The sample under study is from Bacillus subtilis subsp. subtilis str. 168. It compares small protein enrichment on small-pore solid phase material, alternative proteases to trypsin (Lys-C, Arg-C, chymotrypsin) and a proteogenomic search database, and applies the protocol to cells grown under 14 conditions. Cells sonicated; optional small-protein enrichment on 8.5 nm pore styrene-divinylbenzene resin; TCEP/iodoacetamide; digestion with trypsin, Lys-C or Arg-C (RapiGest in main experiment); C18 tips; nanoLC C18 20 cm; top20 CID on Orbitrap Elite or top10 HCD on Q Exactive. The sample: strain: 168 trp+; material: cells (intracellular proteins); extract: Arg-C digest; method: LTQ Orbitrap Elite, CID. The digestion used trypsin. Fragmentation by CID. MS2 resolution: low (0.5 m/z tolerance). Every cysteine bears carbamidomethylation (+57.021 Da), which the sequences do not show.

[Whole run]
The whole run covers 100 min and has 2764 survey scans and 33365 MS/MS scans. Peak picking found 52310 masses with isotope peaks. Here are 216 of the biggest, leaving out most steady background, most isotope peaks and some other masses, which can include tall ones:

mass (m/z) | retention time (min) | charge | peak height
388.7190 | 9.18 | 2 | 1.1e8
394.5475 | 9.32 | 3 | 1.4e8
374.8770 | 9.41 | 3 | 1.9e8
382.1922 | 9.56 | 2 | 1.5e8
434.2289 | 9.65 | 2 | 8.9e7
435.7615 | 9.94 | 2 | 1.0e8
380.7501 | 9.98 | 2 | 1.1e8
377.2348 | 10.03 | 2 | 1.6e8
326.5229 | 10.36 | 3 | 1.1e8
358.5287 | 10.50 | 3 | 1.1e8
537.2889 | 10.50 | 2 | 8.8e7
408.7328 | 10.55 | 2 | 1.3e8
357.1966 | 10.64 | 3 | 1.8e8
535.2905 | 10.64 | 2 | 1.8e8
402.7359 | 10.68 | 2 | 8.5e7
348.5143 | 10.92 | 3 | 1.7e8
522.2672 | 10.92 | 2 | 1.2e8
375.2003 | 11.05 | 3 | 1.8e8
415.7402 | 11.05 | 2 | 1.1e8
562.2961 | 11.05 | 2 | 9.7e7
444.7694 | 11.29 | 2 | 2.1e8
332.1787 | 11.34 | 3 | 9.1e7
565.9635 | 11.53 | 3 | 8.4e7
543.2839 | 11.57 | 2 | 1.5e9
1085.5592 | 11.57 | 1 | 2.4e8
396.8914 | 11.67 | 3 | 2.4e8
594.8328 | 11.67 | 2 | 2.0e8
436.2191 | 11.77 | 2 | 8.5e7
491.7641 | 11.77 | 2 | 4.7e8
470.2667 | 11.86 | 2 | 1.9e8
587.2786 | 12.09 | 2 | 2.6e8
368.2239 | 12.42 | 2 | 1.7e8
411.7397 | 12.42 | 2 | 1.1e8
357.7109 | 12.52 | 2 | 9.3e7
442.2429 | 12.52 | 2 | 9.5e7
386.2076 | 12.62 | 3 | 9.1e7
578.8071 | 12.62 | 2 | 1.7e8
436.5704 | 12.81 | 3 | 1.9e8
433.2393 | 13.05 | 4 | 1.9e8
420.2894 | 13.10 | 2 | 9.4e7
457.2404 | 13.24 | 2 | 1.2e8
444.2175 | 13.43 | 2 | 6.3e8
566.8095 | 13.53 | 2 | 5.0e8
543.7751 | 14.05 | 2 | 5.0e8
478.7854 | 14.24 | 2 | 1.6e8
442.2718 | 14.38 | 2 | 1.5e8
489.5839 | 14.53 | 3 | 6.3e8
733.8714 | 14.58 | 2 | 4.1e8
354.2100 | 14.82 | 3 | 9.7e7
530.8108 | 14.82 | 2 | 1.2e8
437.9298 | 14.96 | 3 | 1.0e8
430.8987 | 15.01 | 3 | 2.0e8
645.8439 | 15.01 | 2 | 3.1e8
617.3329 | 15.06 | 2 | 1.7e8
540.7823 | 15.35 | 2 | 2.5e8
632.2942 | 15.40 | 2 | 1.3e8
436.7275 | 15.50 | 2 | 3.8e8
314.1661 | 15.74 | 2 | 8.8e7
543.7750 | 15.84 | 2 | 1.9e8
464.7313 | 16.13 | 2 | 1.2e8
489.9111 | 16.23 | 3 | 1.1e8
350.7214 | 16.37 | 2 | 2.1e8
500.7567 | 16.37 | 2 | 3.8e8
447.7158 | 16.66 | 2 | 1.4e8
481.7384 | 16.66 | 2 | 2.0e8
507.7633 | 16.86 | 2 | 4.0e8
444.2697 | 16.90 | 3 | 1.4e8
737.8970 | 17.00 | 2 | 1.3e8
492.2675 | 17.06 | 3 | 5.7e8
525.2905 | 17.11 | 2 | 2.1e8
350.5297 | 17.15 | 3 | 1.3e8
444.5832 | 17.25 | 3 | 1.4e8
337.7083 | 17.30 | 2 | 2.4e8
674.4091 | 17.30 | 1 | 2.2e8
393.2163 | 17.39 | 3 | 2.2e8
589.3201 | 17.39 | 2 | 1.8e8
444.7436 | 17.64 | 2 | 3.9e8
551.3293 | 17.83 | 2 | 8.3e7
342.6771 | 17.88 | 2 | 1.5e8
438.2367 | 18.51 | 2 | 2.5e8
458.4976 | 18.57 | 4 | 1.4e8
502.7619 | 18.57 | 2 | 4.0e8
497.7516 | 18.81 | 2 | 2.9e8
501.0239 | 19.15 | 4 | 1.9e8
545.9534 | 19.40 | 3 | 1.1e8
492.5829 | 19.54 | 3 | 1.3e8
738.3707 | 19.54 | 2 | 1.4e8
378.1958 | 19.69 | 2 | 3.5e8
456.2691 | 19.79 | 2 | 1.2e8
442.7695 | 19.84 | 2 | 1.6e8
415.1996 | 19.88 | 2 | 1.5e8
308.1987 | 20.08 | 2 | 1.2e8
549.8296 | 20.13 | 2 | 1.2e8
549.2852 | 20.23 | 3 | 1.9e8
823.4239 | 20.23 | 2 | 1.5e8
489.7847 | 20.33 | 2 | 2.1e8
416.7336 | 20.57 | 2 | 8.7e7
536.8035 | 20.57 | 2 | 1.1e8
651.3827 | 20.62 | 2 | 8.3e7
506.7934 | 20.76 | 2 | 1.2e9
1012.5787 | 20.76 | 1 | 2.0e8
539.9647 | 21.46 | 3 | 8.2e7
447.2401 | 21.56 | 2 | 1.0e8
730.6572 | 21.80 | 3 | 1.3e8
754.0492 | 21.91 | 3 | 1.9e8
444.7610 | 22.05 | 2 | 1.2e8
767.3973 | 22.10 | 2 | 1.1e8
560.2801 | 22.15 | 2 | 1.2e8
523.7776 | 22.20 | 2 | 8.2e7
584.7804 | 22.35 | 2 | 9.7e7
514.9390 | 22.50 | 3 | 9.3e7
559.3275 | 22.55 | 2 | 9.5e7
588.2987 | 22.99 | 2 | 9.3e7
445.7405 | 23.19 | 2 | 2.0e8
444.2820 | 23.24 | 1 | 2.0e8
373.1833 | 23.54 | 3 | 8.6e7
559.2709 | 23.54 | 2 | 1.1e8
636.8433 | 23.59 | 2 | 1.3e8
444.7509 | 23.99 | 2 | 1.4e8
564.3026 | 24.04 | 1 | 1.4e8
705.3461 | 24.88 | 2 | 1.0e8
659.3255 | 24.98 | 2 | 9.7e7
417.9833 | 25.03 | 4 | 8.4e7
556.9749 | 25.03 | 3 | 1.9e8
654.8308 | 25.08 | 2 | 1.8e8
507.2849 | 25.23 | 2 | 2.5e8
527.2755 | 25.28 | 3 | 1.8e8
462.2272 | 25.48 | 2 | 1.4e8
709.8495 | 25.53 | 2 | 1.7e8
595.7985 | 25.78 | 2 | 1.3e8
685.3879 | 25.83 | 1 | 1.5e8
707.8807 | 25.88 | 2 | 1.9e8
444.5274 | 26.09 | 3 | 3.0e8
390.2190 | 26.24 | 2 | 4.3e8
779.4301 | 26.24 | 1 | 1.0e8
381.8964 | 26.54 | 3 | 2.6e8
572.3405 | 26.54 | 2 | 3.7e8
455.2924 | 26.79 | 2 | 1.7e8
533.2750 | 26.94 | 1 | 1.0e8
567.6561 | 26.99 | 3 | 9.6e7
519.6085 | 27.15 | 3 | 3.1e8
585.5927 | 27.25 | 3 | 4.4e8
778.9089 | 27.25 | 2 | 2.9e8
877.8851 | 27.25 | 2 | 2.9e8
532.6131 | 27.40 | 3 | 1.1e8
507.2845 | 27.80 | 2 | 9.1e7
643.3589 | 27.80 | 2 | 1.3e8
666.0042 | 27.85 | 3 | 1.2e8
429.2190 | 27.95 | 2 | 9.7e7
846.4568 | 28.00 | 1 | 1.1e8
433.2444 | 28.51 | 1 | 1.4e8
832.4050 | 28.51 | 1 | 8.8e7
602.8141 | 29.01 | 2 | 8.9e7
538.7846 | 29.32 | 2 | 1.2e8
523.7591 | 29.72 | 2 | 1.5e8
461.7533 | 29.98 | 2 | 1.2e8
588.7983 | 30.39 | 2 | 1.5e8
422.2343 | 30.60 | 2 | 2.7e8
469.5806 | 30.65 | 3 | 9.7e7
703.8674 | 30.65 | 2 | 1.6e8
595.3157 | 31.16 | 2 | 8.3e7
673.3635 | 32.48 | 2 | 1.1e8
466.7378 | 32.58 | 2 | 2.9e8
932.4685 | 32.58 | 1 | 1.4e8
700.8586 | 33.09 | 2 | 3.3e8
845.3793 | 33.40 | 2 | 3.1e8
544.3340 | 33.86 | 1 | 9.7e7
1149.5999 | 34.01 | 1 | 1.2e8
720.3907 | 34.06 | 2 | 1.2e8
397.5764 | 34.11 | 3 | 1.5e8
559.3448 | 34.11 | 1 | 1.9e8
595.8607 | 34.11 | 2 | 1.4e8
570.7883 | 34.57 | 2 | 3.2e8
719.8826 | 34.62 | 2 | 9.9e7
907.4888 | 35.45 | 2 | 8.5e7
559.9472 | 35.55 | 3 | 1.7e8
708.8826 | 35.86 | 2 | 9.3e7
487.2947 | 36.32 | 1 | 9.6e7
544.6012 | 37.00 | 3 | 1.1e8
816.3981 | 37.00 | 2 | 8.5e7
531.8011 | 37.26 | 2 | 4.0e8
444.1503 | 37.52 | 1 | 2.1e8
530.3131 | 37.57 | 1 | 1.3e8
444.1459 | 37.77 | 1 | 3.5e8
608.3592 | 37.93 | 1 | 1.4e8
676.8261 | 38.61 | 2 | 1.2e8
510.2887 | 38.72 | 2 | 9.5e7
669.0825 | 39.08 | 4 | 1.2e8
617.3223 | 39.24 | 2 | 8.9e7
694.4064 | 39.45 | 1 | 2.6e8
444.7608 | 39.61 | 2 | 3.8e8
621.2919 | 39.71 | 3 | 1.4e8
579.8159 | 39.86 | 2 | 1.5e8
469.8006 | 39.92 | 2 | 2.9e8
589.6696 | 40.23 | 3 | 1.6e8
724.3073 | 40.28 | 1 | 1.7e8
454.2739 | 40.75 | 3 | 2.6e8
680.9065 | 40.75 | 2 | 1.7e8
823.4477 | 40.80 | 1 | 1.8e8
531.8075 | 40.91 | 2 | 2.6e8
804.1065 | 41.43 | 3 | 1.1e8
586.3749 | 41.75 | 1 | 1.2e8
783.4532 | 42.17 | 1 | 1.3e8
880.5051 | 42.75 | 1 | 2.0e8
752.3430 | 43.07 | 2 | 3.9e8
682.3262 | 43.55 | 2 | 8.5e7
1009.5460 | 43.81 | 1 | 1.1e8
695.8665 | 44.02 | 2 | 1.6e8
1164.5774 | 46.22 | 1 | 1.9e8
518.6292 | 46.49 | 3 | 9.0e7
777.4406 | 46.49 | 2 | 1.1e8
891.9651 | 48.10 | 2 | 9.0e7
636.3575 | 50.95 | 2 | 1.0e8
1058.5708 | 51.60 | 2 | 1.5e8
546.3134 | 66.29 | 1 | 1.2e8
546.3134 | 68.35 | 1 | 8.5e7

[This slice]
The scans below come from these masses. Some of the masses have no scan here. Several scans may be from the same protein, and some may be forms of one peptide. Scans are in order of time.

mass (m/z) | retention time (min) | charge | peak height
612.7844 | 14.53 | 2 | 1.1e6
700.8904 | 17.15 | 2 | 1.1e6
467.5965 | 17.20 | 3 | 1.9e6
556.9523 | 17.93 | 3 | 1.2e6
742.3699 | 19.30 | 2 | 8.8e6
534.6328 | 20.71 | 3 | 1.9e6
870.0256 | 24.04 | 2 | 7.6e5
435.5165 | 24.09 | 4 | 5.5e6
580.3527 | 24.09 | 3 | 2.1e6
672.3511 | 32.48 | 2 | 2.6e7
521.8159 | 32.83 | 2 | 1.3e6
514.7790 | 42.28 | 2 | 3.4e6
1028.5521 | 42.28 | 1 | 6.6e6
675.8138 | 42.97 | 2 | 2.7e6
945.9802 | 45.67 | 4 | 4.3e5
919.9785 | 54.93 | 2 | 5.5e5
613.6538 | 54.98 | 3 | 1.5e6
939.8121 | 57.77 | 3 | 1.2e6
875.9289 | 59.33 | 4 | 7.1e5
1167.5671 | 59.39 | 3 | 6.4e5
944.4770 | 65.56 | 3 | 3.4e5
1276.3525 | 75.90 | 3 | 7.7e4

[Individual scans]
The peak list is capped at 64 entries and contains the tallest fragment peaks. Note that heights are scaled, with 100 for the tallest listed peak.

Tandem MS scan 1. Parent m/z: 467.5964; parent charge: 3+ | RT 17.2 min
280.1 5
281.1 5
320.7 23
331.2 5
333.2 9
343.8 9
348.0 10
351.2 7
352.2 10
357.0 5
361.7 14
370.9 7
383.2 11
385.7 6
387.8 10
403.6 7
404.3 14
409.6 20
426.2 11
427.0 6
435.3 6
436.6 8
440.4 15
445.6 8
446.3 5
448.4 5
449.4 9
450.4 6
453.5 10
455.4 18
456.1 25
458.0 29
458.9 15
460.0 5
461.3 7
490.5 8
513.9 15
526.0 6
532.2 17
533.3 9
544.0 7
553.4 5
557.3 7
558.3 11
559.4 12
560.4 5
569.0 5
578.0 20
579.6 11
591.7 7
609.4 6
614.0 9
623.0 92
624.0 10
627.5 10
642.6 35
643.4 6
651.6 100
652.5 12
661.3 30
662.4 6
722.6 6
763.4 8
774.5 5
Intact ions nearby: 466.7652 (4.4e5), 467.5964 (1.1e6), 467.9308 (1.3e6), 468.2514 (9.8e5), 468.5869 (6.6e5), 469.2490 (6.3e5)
Peak identities:
333.2,y3
404.3,y4
532.2,y5
661.3,y6
774.5,y7
387.8,y7^2
544.0,y10^2
579.6,y11^2
623.0,y12^2
651.6,y13^2
627.5,b7
370.9,b8^2
435.3,b9^2
642.6,y13-H2O^2
426.2,b5-NH3 or b9-H2O^2
662.4,y6 M+1
Peptide: VGSAKIAIEQAGEK
Confidence: firm
From: Bifunctional purine biosynthesis protein PurH (purH, P12048)

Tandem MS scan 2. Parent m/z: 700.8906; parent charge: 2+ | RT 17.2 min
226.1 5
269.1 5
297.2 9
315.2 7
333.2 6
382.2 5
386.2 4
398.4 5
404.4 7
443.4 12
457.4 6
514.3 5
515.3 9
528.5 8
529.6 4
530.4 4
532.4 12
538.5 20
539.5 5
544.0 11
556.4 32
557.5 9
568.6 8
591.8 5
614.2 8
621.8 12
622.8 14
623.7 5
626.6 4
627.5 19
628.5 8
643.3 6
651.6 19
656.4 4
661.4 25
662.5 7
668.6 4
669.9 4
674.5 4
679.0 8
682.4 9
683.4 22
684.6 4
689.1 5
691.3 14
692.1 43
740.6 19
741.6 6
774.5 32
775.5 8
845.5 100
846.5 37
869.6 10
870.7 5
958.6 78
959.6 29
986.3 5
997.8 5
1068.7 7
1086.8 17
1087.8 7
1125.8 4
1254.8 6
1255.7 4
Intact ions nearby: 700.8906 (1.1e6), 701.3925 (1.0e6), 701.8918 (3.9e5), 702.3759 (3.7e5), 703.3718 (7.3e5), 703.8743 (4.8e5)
Same neutral mass as scan 1, at another charge and at about the same time. Recurring here: scan 1's b7, y3, y4, y5, y6, y7, y10^2 and y13^2.
Peak identities:
333.2,y3
404.4,y4
532.4,y5
661.4,y6
774.5,y7
845.5,y8
958.6,y9
1086.8,y10
544.0,y10^2
651.6,y13^2
443.4,b5
556.4,b6
627.5,b7
740.6,b8
869.6,b9
997.8,b10
1125.8,b12
1254.8,b13
386.2,y4-H2O
514.3,y5-H2O
515.3,y5-NH3
643.3,y6-H2O
297.2,b4-H2O
538.5,b6-H2O
528.5,a6
692.1,parent-H2O^2
557.5,b6 M+1
628.5,b7 M+1
662.5,y6 M+1
741.6,b8 M+1
775.5,y7 M+1
846.5,y8 M+1
870.7,b9 M+1
959.6,y9 M+1
1087.8,y10 M+1
1255.7,b13 M+1
Peptide: VGSAKIAIEQAGEK
Confidence: firm
From: Bifunctional purine biosynthesis protein PurH (purH, P12048)

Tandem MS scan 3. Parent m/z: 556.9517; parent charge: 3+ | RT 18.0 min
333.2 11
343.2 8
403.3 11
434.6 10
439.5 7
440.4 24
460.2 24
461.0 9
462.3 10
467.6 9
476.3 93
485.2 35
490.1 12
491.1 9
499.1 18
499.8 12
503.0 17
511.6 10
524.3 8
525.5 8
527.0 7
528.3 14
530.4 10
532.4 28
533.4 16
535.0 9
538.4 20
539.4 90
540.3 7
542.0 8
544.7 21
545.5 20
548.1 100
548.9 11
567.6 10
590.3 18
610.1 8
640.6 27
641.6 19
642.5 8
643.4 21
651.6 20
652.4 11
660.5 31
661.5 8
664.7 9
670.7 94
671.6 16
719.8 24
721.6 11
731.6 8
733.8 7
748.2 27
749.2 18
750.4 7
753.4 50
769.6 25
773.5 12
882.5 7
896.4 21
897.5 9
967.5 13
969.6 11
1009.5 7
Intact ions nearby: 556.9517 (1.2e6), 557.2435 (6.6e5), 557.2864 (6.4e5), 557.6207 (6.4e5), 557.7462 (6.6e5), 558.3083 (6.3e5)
Peak identities:
403.3,y4
532.4,y5
660.5,y6
773.5,y7
525.5,y9^2
640.6,y11^2
748.2,y13^2
896.4,b8
1009.5,b9
733.8,b13^2
643.4,y6-NH3
661.5,y6 M+1
897.5,b8 M+1
Peptide: SSSKTEEFLQEAKGK
Confidence: firm
From: 6-phosphogluconate dehydrogenase, NADP(+)-dependent, decarboxylating (gndA, P80859)

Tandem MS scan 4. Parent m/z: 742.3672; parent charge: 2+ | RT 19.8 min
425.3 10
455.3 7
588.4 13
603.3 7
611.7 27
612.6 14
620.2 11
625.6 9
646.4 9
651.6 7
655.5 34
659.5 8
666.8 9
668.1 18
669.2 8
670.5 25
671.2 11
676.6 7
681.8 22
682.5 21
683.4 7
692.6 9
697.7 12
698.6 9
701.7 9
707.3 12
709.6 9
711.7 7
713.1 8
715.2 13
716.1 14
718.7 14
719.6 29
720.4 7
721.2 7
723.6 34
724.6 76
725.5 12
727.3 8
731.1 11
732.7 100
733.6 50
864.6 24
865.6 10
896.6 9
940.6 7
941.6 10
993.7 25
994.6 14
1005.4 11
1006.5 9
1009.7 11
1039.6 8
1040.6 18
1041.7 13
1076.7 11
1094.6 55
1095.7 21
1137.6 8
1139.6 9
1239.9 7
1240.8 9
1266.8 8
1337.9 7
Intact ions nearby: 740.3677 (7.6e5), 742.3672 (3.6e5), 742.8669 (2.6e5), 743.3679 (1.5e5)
Relative to scan 3, this peptide measures about 185.11 Da lighter. The peaks in common include that scan's b8 and b9. Shifted by that mass, divided by the ion's charge: that scan's y7 to 588.4 (y5 here), y13^2 to 655.5 (y11^2 here).
Peak identities:
588.4,y5
864.6,y7
993.7,y8
1094.6,y9
655.5,y11^2
620.2,b6
896.6,b8
1009.7,b9
1137.6,b10
1266.8,b11
1337.9,b12
603.3,b6-NH3
865.6,y7 M+1
994.6,y8 M+1
1095.7,y9 M+1
Peptide: SSSKTEEFLQEAK
Confidence: firm
From: 6-phosphogluconate dehydrogenase, NADP(+)-dependent, decarboxylating (gndA, P80859)

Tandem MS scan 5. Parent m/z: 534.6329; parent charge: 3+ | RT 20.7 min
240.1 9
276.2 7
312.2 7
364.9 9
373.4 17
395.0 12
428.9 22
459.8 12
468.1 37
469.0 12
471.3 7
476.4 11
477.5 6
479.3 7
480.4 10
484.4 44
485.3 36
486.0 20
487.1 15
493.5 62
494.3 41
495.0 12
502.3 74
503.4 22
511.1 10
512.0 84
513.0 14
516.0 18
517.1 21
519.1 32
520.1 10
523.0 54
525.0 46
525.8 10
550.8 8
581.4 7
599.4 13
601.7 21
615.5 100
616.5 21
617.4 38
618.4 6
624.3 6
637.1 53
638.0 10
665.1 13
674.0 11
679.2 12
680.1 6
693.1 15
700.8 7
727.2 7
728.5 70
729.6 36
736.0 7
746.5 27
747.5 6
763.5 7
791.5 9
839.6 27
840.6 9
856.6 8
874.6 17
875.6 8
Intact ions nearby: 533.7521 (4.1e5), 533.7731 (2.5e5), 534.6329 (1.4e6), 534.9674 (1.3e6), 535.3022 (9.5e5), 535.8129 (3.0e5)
Peak identities:
276.2,y2
502.3,y4
615.5,y5
856.6,y7
493.5,y8^2
617.4,b5
746.5,b6
874.6,b7
736.0,y12-H2O^2
364.9,y6^2 or b6-H2O^2
428.9,y7^2 or b7-H2O^2
728.5,y6 or b12^2
616.5,y5 M+1
618.4,b5 M+1
747.5,b6 M+1
875.6,b7 M+1
Peptide: LQTCNEKLLLLEK
Confidence: firm
From: Chemotaxis protein CheA (cheA, P29072)

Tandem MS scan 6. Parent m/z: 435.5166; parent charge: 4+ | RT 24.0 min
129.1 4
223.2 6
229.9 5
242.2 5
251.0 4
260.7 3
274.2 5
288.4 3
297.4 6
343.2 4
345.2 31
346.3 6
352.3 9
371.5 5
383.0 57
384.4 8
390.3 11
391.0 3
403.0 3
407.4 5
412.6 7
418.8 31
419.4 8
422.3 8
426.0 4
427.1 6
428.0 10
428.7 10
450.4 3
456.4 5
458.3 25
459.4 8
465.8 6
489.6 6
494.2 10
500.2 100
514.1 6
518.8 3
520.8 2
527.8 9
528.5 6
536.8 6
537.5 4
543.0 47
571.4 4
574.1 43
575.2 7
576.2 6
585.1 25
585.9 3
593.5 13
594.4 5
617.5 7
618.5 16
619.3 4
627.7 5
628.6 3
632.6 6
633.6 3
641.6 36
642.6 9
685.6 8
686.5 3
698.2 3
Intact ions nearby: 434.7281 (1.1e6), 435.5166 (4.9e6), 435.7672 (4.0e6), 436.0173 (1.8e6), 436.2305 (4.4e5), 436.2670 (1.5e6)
Peak identities:
274.2,y2
345.2,y3
458.3,y4
571.4,y5
685.6,y7
574.1,y11^2
383.0,y11^3
428.7,y12^3
500.2,y14^3
543.0,y15^3
242.2,b2
456.4,b4
593.5,b5
527.8,b9^2
352.3,b9^3
585.1,b11^2
390.3,b11^3
641.6,b12^2
428.0,b12^3
594.4,b5 M+1
686.5,y7 M+1
Peptide: LKTLHPNIHGGLLAVR
Confidence: firm
From: Bifunctional purine biosynthesis protein PurH (purH, P12048)

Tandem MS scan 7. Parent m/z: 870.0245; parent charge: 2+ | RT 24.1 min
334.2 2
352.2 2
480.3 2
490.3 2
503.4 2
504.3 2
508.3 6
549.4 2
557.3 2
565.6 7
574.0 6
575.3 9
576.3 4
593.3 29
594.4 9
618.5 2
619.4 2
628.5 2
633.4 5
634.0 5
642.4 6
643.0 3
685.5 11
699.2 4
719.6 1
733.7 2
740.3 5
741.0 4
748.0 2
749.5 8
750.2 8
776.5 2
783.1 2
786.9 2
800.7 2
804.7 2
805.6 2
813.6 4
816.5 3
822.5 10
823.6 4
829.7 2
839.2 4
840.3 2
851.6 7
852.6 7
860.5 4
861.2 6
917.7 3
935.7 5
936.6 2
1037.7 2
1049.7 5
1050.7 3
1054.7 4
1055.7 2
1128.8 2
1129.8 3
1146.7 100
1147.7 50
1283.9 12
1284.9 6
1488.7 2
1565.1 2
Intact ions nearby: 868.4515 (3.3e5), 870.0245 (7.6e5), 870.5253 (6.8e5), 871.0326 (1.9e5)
The same neutral mass as scan 6, at another charge and at about the same time. The peaks in common include that scan's b5, y7 and y11^2.
Peak identities:
628.5,y6
685.5,y7
822.5,y8
935.7,y9
1049.7,y10
1146.7,y11
574.0,y11^2
1283.9,y12
642.4,y12^2
699.2,y13^2
749.5,y14^2
813.6,y15^2
593.3,b5
1054.7,b9
1565.1,b15
575.3,b5-H2O
1037.7,b9-NH3
861.2,parent-H2O^2
594.4,b5 M+1
823.6,y8 M+1
936.6,y9 M+1
1050.7,y10 M+1
1055.7,b9 M+1
1147.7,y11 M+1
1284.9,y12 M+1
Peptide: LKTLHPNIHGGLLAVR
Confidence: firm
From: Bifunctional purine biosynthesis protein PurH (purH, P12048)

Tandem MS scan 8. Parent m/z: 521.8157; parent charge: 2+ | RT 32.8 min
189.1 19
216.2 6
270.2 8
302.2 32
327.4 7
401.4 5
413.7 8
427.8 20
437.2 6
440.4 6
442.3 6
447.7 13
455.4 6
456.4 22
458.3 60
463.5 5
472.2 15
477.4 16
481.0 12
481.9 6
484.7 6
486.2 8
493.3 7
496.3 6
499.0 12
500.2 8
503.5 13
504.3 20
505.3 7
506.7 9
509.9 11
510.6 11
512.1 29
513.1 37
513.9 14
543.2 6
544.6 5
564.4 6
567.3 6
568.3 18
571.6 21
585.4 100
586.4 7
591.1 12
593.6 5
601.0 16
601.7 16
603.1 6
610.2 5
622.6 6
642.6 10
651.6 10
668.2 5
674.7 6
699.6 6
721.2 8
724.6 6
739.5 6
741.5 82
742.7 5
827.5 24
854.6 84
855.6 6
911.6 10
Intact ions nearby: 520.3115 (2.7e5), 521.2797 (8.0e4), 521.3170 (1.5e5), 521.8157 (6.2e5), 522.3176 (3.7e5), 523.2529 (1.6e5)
Peak identities:
189.1,y2
302.2,y3
401.4,y4
458.3,y5
699.6,y7
827.5,y8
216.2,b2
472.2,b4
585.4,b5
741.5,b7
854.6,b8
427.8,b8^2
911.6,b9
456.4,b9^2
455.4,b4-NH3
567.3,b5-H2O
568.3,b5-NH3
513.1,parent-H2O^2
586.4,b5 M+1
742.7,b7 M+1
855.6,b8 M+1
Peptide: SKQQIGVIGL
Confidence: firm
From: 6-phosphogluconate dehydrogenase, NADP(+)-dependent, decarboxylating (gndA, P80859)

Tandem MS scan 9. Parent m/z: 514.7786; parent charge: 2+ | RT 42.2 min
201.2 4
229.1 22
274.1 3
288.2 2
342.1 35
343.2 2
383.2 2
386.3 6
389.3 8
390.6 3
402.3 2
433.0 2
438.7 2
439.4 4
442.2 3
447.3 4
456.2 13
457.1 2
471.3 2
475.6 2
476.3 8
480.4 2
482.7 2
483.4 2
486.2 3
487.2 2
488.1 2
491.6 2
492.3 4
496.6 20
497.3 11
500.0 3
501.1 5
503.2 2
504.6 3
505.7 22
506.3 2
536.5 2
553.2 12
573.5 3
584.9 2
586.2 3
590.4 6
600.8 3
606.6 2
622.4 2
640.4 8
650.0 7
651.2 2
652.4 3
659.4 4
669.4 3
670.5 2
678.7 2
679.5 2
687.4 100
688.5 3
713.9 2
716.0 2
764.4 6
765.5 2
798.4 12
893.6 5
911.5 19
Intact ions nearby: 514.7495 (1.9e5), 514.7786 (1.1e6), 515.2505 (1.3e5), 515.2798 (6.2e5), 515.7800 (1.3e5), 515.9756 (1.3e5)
Peak identities:
288.2,y2
476.3,y4
687.4,y7
229.1,b2
342.1,b3
456.2,b5
553.2,b6
669.4,y7-H2O
201.2,a2
505.7,parent-H2O^2
457.1,b5 M+1
688.5,y7 M+1
Peptide: IDIGGPGMLR
Confidence: good
From: Bifunctional purine biosynthesis protein PurH (purH, P12048)

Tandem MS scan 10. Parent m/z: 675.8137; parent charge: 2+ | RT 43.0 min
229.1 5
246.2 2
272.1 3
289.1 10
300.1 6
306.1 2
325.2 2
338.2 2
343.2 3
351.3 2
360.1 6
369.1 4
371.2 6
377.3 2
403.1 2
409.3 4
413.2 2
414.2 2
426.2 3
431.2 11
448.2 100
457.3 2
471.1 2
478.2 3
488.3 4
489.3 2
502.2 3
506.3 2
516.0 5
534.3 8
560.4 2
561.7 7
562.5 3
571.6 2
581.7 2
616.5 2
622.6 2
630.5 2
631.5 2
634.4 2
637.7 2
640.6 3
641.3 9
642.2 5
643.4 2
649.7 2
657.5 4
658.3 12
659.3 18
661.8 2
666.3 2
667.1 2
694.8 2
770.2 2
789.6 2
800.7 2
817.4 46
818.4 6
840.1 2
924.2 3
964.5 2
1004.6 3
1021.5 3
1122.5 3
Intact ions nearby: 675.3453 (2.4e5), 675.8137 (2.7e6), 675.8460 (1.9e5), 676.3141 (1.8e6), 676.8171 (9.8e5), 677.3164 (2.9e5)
Peak identities:
478.2,y4
817.4,y7
409.3,y7^2
1021.5,y9
1122.5,y10
561.7,y10^2
229.1,b2
534.3,b5
369.1,b4-H2O
506.3,a5
818.4,y7 M+1
Peptide: EVTGFPEIMDGR
Confidence: firm
From: Bifunctional purine biosynthesis protein PurH (purH, P12048)

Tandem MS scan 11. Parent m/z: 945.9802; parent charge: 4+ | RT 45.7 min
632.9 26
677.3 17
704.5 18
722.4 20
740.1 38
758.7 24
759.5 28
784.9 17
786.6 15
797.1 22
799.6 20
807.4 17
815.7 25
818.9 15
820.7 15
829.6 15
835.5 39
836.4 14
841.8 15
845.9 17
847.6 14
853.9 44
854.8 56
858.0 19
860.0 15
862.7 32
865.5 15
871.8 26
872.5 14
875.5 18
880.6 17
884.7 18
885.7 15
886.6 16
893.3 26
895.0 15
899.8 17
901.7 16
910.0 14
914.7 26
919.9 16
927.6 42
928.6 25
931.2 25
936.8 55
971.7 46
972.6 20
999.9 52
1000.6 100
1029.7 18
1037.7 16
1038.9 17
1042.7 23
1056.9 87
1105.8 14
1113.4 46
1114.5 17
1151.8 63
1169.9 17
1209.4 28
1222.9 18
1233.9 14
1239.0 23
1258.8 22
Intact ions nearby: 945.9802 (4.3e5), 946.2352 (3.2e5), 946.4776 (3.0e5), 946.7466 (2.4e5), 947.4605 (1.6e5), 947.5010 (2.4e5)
Peak identities:
847.6,y8
1151.8,y21^2
1209.4,y22^2
1258.8,y23^2
Peptide: AASKN(+0.98)HQDVTVIVDPADYSPVLNQIKEEGSVSLQK
Confidence: tentative
Not ruled out: AASKNHQDVTVIVDPADYSPVLNQIKEEGSVSLQK picked at isotope +1, speculative; AASKNHQ(+0.98)DVTVIVDPADYSPVLNQIKEEGSVSLQK, speculative
The 1 Da shift has two readings: isotope or deamidation.
From: Bifunctional purine biosynthesis protein PurH (purH, P12048)

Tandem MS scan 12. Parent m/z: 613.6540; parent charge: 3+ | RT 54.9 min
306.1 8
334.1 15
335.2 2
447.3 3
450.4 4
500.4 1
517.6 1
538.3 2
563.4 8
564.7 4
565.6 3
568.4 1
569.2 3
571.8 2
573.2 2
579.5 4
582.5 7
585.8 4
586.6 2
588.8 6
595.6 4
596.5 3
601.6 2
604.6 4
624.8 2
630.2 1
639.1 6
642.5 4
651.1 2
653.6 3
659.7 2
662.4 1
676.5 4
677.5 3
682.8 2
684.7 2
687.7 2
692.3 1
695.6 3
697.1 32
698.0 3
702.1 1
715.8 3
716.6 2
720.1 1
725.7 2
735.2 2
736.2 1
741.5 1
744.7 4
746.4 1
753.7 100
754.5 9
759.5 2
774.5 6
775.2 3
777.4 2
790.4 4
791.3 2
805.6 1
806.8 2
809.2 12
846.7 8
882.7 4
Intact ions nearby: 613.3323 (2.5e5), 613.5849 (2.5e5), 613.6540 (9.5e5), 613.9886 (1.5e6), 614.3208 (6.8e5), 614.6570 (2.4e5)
Peak identities:
450.4,y4
563.4,y5
676.5,y6
653.6,y11^2
697.1,y12^2
753.7,y13^2
334.1,b2
447.3,b3
582.5,b9^2
809.2,b13^2
306.1,a2
Peptide: FWLSQDKEELLKVFG
Confidence: firm
From: S-ribosylhomocysteine lyase (luxS, O34667)

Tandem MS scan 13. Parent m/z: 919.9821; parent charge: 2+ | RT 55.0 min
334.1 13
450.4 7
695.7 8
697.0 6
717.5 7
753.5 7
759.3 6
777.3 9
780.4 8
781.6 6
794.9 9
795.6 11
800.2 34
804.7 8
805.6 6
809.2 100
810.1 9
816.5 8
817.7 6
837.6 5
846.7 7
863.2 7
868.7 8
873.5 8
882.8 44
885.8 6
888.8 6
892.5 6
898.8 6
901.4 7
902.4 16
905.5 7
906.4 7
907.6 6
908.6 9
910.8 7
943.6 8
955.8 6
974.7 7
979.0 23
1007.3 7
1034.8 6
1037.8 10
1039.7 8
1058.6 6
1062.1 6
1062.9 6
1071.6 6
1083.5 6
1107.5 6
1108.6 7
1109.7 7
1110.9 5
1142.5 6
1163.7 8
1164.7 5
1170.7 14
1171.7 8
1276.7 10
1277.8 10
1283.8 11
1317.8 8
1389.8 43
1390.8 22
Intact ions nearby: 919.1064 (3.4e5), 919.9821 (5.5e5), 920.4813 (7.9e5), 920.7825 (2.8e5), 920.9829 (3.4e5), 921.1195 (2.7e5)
Same neutral mass as scan 12, in a different charge state and at about the same time. The peaks in common include scan 12's b2, b13^2, y4, y12^2 and y13^2.
Peak identities:
450.4,y4
697.0,y12^2
753.5,y13^2
846.7,y14^2
334.1,b2
777.3,b6
905.5,b7
1163.7,b9
1276.7,b10
1389.8,b11
695.7,b11^2
809.2,b13^2
882.8,b14^2
759.3,b6-H2O
800.2,b13-H2O^2
1164.7,b9 M+1
1277.8,b10 M+1
1390.8,b11 M+1
Peptide: FWLSQDKEELLKVFG
Confidence: firm
From: S-ribosylhomocysteine lyase (luxS, O34667)

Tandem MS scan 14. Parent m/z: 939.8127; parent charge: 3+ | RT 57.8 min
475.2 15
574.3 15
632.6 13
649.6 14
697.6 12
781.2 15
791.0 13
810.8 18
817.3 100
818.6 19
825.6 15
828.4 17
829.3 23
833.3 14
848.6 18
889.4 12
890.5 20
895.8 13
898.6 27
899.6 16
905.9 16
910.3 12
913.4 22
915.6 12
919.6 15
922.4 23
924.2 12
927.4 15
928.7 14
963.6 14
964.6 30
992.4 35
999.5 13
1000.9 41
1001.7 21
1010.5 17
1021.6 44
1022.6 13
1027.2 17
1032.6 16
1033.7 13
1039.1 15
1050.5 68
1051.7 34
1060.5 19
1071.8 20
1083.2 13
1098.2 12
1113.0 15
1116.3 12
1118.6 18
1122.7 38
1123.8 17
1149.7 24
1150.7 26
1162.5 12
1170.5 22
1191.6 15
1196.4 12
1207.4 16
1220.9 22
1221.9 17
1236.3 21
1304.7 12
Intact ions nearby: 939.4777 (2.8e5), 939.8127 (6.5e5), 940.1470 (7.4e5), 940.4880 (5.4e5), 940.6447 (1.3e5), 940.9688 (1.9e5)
Peak identities:
817.3,y7
964.6,y8
1021.6,y9
1122.7,y10
848.6,b16^2
1000.9,b19^2
1236.3,b23^2
574.3,y5-NH3
992.4,b19-H2O^2
1022.6,y9 M+1
1123.8,y10 M+1
Peptide: KLLQ(+0.98)EN(+0.98)GVNVIGISEVTGFPEIMDGR
Confidence: speculative
Not ruled out: KLLQEN(+0.98)GVN(+0.98)VIGISEVTGFPEIMDGR, speculative; KLLQ(+0.98)ENGVN(+0.98)VIGISEVTGFPEIMDGR, speculative; KLLQENGVDVIGISEVTGFPEIMDGR picked at isotope +1, speculative
From: a variant or close relative of Bifunctional purine biosynthesis protein PurH (purH, P12048), if the peptide is right

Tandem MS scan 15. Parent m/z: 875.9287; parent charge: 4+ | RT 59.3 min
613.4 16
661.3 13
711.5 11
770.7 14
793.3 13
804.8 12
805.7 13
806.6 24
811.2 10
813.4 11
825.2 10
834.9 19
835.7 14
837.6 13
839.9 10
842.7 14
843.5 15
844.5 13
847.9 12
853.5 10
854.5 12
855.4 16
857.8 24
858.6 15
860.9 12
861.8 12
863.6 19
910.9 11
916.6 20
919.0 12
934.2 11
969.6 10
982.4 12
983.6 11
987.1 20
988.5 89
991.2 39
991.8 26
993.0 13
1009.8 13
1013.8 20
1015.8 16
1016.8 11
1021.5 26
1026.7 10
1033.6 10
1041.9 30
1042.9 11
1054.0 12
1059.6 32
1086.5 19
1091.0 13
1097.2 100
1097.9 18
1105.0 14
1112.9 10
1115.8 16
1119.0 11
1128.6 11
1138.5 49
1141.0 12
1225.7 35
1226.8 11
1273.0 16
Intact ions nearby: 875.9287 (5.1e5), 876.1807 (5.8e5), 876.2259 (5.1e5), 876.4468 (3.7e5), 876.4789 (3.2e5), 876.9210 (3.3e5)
Peak identities:
1128.6,y9
1225.7,y10
934.2,y16^2
991.2,y17^2
1041.9,y18^2
1273.0,y22^2
1138.5,b21^2
1226.8,y10 M+1
Peptide: HTAAYDALIADYLTDVVGEKEPEQFTVTFEK
Confidence: good
From: Bifunctional purine biosynthesis protein PurH (purH, P12048) (or a close relative)

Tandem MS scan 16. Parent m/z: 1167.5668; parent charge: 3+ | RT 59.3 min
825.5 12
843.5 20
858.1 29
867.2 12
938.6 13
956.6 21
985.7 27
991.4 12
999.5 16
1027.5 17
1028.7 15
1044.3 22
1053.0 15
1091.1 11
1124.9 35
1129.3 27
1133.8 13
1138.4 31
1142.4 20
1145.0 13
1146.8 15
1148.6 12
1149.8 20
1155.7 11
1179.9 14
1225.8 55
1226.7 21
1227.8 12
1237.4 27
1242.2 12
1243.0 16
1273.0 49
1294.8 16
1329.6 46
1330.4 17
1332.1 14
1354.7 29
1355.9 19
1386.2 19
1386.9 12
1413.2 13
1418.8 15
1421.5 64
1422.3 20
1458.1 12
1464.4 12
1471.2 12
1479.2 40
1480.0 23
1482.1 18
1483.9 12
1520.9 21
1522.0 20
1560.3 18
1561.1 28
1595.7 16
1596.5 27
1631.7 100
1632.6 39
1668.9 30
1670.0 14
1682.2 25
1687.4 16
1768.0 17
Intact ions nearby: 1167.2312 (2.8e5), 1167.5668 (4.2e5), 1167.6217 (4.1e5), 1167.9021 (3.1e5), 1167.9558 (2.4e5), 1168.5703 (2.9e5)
Same neutral mass as scan 15, in a different charge state and at about the same time. Shared peaks include that scan's b21^2, y10 and y22^2.
Peak identities:
999.5,y8
1225.8,y10
1354.7,y11
1668.9,y14
1768.0,y15
1273.0,y22^2
1329.6,y23^2
1386.2,y24^2
1421.5,y25^2
1479.2,y26^2
1561.1,y27^2
1596.5,y28^2
1631.7,y29^2
843.5,b8
956.6,b9
1027.5,b10
1142.4,b11
1418.8,b13
1138.4,b21^2
938.6,b9-H2O
825.5,b8-H2O or y21^3
1226.7,y10 M+1
1355.9,y11 M+1
1670.0,y14 M+1
Peptide: HTAAYDALIADYLTDVVGEKEPEQFTVTFEK
Confidence: firm
From: Bifunctional purine biosynthesis protein PurH (purH, P12048) (or a close relative)

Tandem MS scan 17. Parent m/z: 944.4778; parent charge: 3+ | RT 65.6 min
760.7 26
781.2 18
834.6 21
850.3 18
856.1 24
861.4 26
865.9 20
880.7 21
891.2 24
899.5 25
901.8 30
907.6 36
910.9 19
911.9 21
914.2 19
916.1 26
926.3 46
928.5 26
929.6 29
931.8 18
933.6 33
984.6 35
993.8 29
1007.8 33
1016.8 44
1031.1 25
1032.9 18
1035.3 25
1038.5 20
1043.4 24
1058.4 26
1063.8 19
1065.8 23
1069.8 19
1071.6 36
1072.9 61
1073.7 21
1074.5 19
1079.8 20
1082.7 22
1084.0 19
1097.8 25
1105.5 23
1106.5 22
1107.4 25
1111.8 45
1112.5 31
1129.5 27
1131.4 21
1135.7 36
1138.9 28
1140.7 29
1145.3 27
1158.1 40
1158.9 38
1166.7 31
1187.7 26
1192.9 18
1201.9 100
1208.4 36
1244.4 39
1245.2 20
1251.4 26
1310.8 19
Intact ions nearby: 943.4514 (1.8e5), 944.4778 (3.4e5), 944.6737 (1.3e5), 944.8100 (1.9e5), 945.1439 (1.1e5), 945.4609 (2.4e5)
Peak identities:
1201.9,y22^2
1251.4,y23^2
929.6,b9
891.2,b17^2
1016.8,y18^2 or b10
1138.9,y10 or b22-H2O^2
Peptide: SDQVSGIIESIEGKIHSLEGDVYSIR
Confidence: good
From: Protein YxiB (yxiB, P42294)

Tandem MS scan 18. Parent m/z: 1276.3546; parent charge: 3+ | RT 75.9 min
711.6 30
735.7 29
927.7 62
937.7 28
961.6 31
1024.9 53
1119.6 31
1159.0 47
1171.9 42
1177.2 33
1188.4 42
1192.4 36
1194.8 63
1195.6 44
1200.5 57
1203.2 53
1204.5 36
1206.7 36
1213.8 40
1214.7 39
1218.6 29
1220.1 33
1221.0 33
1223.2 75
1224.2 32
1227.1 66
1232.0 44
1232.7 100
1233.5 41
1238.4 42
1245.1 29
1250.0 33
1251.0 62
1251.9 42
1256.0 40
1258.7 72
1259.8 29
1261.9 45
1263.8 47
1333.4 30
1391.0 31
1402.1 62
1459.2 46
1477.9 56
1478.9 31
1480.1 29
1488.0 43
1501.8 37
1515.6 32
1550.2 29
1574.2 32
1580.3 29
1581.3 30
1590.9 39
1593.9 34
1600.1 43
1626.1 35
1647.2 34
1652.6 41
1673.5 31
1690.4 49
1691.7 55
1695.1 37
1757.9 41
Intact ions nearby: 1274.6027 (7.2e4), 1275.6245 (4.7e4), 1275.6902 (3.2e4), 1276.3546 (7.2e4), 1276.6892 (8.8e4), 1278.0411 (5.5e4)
Peak identities: no assignments
Peptide: none found

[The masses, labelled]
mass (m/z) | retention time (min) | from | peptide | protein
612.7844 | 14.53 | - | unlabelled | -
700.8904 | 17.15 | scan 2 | VGSAKIAIEQAGEK | purH
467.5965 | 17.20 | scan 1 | VGSAKIAIEQAGEK | purH
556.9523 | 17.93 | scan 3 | SSSKTEEFLQEAKGK | gndA
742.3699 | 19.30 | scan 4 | SSSKTEEFLQEAK | gndA
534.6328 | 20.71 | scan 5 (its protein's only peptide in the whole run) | LQTCNEKLLLLEK | cheA (rests on one peptide)
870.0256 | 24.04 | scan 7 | LKTLHPNIHGGLLAVR | purH
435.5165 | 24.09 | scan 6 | LKTLHPNIHGGLLAVR | purH
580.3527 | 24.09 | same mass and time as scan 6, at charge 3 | LKTLHPNIHGGLLAVR | purH
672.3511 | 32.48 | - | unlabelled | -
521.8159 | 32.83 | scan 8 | SKQQIGVIGL | gndA
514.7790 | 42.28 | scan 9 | IDIGGPGMLR | purH
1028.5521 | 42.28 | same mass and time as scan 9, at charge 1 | IDIGGPGMLR | purH
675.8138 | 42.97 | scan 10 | EVTGFPEIMDGR | purH
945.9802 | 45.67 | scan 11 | AASKN(+0.98)HQDVTVIVDPADYSPVLNQIKEEGSVSLQK (uncertain) | purH
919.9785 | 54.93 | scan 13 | FWLSQDKEELLKVFG | luxS
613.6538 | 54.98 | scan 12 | FWLSQDKEELLKVFG | luxS
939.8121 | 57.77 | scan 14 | KLLQ(+0.98)EN(+0.98)GVNVIGISEVTGFPEIMDGR (only a guess) | a variant or close relative of purH, if the peptide is right
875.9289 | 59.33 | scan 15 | HTAAYDALIADYLTDVVGEKEPEQFTVTFEK | purH (or a close relative)
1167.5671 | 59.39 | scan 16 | HTAAYDALIADYLTDVVGEKEPEQFTVTFEK | purH (or a close relative)
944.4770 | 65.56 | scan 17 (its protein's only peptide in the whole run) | SDQVSGIIESIEGKIHSLEGDVYSIR | yxiB (rests on one peptide)
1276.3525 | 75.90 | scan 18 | unlabelled | -

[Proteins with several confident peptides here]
- Scans 1, 2, 6, 7, 9, 10, 11, 15 and 16: 6 peptides of Bifunctional purine biosynthesis protein PurH (purH, P12048). These scans cover residues 52-79, 124-168, 179-209 and 437-450 of its 512 residues. 1 of the peptides could also come from a close relative. Scan 14 may belong here too.
- Scans 3, 4 and 8: 3 peptides of 6-phosphogluconate dehydrogenase, NADP(+)-dependent, decarboxylating (gndA, P80859). These scans cover residues 2-11 and 35-49 of its 469 residues.